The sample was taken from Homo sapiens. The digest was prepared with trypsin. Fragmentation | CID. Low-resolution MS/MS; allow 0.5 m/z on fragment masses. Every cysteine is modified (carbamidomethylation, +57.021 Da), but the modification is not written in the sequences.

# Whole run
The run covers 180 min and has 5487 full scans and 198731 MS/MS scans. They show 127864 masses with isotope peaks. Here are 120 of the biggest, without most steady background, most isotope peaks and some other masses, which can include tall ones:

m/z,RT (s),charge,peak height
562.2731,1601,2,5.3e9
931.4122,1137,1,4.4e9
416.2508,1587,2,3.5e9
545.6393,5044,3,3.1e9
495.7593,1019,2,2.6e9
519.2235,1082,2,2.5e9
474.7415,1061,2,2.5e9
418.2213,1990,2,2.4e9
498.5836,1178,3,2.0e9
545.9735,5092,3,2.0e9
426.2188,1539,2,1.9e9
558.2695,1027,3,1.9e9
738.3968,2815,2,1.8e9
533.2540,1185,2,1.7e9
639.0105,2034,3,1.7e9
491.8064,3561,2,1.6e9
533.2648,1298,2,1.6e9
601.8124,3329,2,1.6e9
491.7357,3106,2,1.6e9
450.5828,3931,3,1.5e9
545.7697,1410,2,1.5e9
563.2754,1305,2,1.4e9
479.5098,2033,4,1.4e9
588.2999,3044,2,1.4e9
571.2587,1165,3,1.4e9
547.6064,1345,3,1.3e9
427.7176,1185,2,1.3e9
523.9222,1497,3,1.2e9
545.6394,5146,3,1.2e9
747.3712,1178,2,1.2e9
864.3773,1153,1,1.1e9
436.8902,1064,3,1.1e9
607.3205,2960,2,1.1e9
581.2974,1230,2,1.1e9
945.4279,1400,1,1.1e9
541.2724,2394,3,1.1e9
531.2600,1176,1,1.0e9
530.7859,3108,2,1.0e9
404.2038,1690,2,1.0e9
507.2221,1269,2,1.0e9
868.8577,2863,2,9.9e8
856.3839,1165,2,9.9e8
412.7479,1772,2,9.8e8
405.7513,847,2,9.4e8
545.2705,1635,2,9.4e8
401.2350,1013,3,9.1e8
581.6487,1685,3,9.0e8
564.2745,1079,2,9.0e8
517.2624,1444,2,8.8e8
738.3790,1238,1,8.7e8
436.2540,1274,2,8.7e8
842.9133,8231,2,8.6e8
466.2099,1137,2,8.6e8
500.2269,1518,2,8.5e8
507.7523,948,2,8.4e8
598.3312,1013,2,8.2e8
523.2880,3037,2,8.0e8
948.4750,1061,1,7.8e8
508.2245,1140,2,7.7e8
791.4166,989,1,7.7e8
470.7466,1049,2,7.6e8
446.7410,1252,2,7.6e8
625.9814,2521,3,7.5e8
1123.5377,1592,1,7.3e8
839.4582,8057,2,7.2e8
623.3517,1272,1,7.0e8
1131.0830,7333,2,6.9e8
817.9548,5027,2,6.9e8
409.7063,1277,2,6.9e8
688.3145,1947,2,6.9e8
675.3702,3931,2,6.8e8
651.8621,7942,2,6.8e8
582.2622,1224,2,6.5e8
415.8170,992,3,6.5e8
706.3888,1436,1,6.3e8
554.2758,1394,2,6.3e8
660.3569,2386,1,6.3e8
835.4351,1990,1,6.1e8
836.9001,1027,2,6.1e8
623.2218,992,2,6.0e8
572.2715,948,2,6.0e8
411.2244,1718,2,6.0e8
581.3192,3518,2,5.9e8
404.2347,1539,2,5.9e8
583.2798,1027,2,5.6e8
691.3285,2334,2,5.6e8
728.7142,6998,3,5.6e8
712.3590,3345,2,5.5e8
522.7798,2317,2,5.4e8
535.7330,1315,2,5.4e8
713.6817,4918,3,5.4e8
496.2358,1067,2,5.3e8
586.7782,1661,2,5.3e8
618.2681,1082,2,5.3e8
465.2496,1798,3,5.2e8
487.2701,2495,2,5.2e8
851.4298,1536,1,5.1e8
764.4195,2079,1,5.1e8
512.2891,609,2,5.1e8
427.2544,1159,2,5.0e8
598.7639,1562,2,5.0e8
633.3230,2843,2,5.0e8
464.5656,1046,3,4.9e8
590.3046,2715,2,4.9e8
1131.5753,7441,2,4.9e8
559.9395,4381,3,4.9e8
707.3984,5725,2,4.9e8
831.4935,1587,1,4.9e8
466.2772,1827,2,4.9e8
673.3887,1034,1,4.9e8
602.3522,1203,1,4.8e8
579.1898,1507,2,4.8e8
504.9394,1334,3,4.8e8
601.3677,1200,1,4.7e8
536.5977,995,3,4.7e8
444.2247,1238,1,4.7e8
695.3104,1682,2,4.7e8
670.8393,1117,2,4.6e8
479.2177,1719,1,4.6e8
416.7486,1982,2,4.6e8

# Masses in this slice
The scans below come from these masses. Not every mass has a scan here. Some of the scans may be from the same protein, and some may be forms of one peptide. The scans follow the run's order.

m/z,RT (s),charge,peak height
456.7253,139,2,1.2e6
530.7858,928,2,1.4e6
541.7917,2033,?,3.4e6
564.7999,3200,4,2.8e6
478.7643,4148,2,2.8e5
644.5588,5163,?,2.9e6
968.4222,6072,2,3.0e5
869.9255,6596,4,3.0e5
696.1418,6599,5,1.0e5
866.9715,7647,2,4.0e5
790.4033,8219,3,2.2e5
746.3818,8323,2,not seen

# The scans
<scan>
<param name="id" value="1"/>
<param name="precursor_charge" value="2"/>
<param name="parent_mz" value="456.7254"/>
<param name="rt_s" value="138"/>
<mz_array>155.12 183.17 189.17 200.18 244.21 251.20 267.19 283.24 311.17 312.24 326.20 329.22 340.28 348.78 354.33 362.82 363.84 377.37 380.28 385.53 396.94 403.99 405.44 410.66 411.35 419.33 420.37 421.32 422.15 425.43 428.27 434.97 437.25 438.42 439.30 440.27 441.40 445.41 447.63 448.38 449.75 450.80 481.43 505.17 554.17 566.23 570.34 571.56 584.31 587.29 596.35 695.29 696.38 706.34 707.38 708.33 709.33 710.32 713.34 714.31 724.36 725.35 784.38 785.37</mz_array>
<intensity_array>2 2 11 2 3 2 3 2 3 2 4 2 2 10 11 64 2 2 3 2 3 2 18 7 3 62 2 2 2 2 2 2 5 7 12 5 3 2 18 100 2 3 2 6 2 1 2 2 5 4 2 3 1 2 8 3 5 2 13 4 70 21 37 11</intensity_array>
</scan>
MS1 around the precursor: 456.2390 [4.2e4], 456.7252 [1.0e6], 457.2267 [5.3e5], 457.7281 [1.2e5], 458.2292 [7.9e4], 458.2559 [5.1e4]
Peak labels:
189.17 y2
326.20 y3
584.31 y5
713.34 y6
784.38 y7
200.18 b2
329.22 b3
587.29 b5
724.36 b6
362.82 b6^2
419.33 b7^2
437.25 y4-H2O
695.29 y6-H2O
311.17 b3-H2O
707.38 b6-NH3
447.63 precursor-H2O^2
708.33 b6-NH3+i
714.31 y6+i
725.35 b6+i
785.37 y7+i
ID: KAEEEHLG
Match probability: 99%
From: Ceruloplasmin (CP, P00450)

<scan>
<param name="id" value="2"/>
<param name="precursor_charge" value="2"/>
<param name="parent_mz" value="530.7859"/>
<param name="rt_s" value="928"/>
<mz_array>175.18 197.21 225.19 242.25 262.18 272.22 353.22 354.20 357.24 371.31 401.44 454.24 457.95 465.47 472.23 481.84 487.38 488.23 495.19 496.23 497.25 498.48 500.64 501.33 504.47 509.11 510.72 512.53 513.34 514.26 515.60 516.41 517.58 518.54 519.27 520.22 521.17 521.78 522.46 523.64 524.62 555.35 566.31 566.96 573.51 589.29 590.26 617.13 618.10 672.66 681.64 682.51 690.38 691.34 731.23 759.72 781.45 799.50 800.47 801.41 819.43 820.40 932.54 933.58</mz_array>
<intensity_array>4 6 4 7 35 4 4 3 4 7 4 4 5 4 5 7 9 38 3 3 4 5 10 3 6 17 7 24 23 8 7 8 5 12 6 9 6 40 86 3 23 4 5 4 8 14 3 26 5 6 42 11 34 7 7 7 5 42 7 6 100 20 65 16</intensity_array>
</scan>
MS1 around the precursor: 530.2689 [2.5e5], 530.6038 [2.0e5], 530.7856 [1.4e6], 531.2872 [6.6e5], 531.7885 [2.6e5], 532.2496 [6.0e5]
Peak labels:
175.18 y1
262.18 y2
488.23 y4
589.29 y5
690.38 y6
819.43 y7
932.54 y8
242.25 b2
371.31 b3
472.23 b4
573.51 b5
799.50 b7
225.19 b2-NH3
353.22 b3-H2O
454.24 b4-H2O
555.35 b5-H2O
781.45 b7-H2O
521.78 precursor-H2O^2
590.26 y5+i
691.34 y6+i
800.47 b7+i
820.40 y7+i
933.58 y8+i
ID: KIETTPESR
Match probability: 99%
From: Vascular cell adhesion protein 1 (VCAM1, P19320)

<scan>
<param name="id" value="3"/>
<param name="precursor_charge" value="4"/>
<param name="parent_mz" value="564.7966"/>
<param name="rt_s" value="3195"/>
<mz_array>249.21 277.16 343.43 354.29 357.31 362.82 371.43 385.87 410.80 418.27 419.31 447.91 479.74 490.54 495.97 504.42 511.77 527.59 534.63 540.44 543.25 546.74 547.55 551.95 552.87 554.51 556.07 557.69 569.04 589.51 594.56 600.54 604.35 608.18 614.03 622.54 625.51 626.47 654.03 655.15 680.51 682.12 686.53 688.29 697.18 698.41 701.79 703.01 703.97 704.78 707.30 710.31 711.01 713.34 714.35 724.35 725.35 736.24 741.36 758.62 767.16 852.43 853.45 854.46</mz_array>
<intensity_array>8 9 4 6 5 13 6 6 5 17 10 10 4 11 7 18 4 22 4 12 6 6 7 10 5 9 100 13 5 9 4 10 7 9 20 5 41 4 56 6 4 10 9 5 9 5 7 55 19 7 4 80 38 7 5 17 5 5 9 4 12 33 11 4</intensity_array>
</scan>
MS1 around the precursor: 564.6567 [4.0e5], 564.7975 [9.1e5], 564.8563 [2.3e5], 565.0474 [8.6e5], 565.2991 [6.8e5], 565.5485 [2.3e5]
Peak labels:
418.27 y4
604.35 y6
741.36 y7
540.44 y10^2
625.51 y12^2
682.12 y13^2
767.16 y15^2
557.69 y16^3
600.54 y17^3
686.53 y19^3
724.35 b6
362.82 b6^2
447.91 b8^2
504.42 b9^2
589.51 b11^2
707.30 b6-NH3
710.31 y14^2 or y20^3
725.35 b6+i
ID: KAEEEHLGILGPQLHADVGDK
Match probability: 99%
From: Ceruloplasmin (CP, P00450)

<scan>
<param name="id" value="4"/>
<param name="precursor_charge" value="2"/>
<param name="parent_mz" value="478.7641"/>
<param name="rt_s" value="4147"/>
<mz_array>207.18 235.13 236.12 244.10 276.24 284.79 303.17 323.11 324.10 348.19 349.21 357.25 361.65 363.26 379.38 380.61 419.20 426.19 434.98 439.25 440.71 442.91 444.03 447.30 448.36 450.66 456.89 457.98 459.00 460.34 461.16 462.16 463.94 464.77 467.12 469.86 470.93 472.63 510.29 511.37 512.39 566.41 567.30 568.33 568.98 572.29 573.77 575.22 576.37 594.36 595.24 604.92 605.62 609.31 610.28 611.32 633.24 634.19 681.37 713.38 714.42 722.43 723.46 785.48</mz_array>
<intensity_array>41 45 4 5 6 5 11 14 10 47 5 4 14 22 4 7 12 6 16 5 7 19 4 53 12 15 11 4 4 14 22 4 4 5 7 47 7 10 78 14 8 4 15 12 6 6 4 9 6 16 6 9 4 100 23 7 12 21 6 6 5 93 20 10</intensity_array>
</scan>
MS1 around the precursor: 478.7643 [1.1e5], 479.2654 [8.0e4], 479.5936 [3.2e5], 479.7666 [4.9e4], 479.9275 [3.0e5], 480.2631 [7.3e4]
Peak labels:
276.24 y2
363.26 y3
510.29 y4
609.31 y5
722.43 y6
361.65 y6^2
235.13 b2
348.19 b3
447.30 b4
594.36 b5
681.37 b6
207.18 a2
469.86 precursor-H2O^2
448.36 b4+i
511.37 y4+i
595.24 b5+i
610.28 y5+i
723.46 y6+i
ID: SFIVFSTR
Match probability: 99%
From: Anthrax toxin receptor 1 (ANTXR1, Q9H6X2)

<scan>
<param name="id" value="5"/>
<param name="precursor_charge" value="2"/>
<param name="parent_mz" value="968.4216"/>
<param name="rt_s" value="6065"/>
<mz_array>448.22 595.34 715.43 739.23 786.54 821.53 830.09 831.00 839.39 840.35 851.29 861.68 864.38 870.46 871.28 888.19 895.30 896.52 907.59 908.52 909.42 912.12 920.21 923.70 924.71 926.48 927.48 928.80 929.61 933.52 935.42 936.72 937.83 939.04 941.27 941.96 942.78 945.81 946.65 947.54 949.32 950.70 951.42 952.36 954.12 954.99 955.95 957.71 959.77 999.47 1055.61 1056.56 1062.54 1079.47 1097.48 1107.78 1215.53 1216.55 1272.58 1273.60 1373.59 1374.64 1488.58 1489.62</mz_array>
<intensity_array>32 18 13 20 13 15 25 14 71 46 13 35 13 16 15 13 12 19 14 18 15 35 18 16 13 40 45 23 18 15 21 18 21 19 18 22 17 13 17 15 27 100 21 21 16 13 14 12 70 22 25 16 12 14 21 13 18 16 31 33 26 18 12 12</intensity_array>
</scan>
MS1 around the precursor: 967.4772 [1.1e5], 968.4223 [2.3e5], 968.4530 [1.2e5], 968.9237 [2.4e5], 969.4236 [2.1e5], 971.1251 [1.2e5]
Peak labels:
448.22 y3
595.34 y4
839.39 y6
926.48 y7
1055.61 y8
1215.53 y9
1272.58 y10
1373.59 y11
861.68 y14^2
912.12 y15^2
1097.48 b10
1488.58 b13
1079.47 b10-H2O
959.77 precursor-H2O^2
840.35 y6+i
1056.56 y8+i
1216.55 y9+i
1374.64 y11+i
1489.62 b13+i
ID: LTCSTTGCESPFFSWR
Match probability: 99%
From: Vascular cell adhesion protein 1 (VCAM1, P19320)

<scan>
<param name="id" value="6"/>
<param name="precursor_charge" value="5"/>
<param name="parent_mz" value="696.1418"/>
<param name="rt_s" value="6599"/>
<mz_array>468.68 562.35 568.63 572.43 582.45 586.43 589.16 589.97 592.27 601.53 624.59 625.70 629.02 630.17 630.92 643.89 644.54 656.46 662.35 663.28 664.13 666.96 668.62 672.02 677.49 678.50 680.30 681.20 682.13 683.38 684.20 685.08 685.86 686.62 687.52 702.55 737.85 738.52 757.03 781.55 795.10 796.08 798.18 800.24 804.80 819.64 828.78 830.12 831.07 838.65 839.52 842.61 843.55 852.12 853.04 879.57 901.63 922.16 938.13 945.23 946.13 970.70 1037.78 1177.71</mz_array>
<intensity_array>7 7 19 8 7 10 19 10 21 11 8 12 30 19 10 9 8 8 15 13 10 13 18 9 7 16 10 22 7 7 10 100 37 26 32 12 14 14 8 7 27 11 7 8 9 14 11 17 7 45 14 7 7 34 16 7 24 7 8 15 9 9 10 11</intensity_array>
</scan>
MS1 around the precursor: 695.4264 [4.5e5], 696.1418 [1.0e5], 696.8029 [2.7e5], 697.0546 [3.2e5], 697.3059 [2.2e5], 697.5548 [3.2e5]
Peak labels:
572.43 y10^2
629.02 y11^2
795.10 y14^2
838.65 y15^2
842.61 y22^3
852.12 b13^2
901.63 b14^2
1037.78 b17^2
702.55 y12^2 or b5
ID: EWEKELHHLQEQN(deam)VSNAFLDKGEFYIGSK
Match probability: 40%
Alternative assignments: EWEKELHHLQEQ(deam)NVSNAFLDKGEFYIGSK, probability 20%; EWEKELHHLQ(deam)EQNVSNAFLDKGEFYIGSK, probability 20%; EWEKELHHLQEQNVSN(deam)AFLDKGEFYIGSK, probability 10%
From: Ceruloplasmin (CP, P00450)

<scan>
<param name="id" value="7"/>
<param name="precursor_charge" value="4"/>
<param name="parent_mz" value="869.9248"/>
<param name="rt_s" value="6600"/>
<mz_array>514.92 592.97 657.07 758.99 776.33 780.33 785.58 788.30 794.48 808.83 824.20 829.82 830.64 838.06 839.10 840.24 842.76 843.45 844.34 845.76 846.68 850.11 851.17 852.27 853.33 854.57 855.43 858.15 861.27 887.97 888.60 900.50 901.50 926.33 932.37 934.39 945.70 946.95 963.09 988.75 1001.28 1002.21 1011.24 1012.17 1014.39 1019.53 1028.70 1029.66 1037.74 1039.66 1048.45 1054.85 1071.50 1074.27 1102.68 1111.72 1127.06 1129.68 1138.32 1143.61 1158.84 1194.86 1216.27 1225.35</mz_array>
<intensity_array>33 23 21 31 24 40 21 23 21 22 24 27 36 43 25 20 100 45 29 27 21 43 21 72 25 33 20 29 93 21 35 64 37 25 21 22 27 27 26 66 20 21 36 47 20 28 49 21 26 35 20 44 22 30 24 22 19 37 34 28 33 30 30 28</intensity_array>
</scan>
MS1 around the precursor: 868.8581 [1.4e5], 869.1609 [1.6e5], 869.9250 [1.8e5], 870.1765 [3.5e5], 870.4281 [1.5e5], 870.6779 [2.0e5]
Peak labels:
843.45 y7
900.50 y8
1028.70 y9
514.92 y9^2
1143.61 y10
887.97 y16^2
945.70 y17^2
1074.27 y19^2
1138.32 y20^2
1194.86 y21^2
842.76 y22^3
1054.85 y27^3
794.48 b12^2
852.27 b13^2
1002.21 b16^2
1037.74 b17^2
1225.35 b20^2
934.39 b7-H2O
1071.50 b8-H2O
844.34 y7+i
1029.66 y9+i
ID: EWEKELHHLQEQN(deam)VSNAFLDKGEFYIGSK
Match probability: 60%
Alternative assignments: EWEKELHHLQEQNVSN(deam)AFLDKGEFYIGSK, probability 15%; EWEKELHHLQEQ(deam)NVSNAFLDKGEFYIGSK, probability 10%; EWEKELHHLQ(deam)EQNVSNAFLDKGEFYIGSK, probability 5%
From: Ceruloplasmin (CP, P00450)

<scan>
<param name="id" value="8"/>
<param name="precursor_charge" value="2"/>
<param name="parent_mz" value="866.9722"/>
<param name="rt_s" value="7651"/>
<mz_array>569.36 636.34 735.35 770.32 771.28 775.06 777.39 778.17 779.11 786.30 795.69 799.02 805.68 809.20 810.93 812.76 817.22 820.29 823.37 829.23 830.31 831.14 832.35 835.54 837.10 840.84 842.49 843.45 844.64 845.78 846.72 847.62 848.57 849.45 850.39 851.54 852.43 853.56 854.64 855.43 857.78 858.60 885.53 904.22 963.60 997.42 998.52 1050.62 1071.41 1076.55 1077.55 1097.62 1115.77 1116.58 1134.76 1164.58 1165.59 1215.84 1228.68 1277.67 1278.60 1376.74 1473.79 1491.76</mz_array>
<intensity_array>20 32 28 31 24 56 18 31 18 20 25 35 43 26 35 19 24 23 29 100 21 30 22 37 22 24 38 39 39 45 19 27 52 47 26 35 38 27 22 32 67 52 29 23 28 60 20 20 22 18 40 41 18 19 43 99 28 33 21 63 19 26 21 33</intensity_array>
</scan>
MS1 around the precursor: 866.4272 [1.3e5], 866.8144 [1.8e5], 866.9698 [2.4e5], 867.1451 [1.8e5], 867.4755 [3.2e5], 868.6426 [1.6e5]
Peak labels:
636.34 y5
735.35 y6
848.57 y7
963.60 y8
1077.55 y9
1164.58 y10
1277.67 y11
1376.74 y12
1491.76 y13
569.36 b5
770.32 b7
885.53 b8
1097.62 b10
1228.68 b11
1473.79 b13
857.78 precursor-H2O^2
1165.59 y10+i
1278.60 y11+i
ID: KLDVLSNDLVMNMLK
Match probability: 99%
From: Fructose-1,6-bisphosphatase 1 (FBP1, P09467)

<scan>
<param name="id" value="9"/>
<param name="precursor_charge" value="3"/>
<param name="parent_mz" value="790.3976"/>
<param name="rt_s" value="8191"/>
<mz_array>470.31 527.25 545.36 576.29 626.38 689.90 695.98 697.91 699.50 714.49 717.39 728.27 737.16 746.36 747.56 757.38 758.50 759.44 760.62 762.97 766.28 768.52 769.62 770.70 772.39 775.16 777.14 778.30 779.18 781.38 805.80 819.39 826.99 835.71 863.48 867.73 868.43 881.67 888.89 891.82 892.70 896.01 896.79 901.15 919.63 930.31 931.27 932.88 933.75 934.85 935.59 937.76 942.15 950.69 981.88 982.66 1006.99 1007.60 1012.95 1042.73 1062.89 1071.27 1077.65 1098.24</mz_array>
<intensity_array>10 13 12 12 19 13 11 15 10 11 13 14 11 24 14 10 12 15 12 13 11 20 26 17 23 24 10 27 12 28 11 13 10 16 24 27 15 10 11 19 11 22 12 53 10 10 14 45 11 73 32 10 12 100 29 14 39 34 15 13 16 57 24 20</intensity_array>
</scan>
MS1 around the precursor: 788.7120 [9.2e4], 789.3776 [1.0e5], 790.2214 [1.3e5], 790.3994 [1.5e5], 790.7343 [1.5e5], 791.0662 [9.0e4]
Peak labels:
717.39 y6
689.90 y12^2
819.39 y14^2
901.15 y15^2
950.69 y16^2
1006.99 y17^2
1042.73 y18^2
1071.27 y19^2
470.31 b5
695.98 b13^2
769.62 b14^2
826.99 b15^2
1098.24 b20^2
932.88 b17-H2O^2
ID: DLGAIVYCVGVKDFN(deam)ETQLAR
Match probability: 95%
From: Anthrax toxin receptor 1 (ANTXR1, Q9H6X2)

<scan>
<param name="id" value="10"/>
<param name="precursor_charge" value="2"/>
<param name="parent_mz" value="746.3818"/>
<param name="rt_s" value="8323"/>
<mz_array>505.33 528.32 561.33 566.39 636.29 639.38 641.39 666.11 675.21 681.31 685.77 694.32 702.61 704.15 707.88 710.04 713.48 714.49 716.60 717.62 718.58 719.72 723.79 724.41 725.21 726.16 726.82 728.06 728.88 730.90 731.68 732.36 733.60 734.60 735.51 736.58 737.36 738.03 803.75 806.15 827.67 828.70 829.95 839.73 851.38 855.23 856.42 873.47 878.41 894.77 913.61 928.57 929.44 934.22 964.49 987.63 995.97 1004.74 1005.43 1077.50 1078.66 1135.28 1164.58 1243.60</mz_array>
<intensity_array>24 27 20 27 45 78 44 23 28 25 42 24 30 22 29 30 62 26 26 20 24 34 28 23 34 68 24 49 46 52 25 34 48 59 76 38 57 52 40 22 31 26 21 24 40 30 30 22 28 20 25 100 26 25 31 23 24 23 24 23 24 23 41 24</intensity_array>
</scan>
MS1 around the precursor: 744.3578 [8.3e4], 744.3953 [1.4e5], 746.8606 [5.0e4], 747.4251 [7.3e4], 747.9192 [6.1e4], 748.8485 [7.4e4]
Compared with scan 8, this peptide measures about 241.18 Da lighter. Shared peaks include that scan's y5, y6, y9 and y10. Shifted by that mass: that scan's b11 to 987.63 (b9 here).
Peak labels:
505.33 y4
636.29 y5
735.51 y6
1077.50 y9
1164.58 y10
639.38 y11^2
987.63 b9
737.36 precursor-H2O^2
736.58 y6+i
ID: DVLSNDLVMNMLK
Match probability: 99%
From: Fructose-1,6-bisphosphatase 1 (FBP1, P09467)

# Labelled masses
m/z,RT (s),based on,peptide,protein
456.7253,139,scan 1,KAEEEHLG,CP
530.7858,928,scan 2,KIETTPESR,VCAM1
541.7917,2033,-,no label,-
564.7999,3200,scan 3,KAEEEHLGILGPQLHADVGDK,CP
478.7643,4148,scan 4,SFIVFSTR,ANTXR1
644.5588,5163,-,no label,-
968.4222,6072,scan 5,LTCSTTGCESPFFSWR,VCAM1
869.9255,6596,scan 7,EWEKELHHLQEQN(deam)VSNAFLDKGEFYIGSK (site uncertain),CP
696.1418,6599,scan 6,EWEKELHHLQEQN(deam)VSNAFLDKGEFYIGSK (site uncertain),CP
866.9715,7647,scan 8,KLDVLSNDLVMNMLK,FBP1
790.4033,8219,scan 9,DLGAIVYCVGVKDFN(deam)ETQLAR,ANTXR1
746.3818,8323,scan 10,DVLSNDLVMNMLK,FBP1

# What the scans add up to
- Scans 1, 3, 6 and 7: 3 peptides of Ceruloplasmin (CP, P00450). These scans cover residues 750-778 and 799-819 of its 1065 residues.
- Scans 2 and 5: 2 peptides of Vascular cell adhesion protein 1 (VCAM1, P19320). These scans cover residues 26-34 and 45-60 of its 739 residues.
- Scans 4 and 9: 2 peptides of Anthrax toxin receptor 1 (ANTXR1, Q9H6X2). These scans cover residues 81-88 and 170-190 of its 564 residues.
- Scans 8 and 10: 2 peptides of Fructose-1,6-bisphosphatase 1 (FBP1, P09467). These scans cover residues 73-87 of its 338 residues.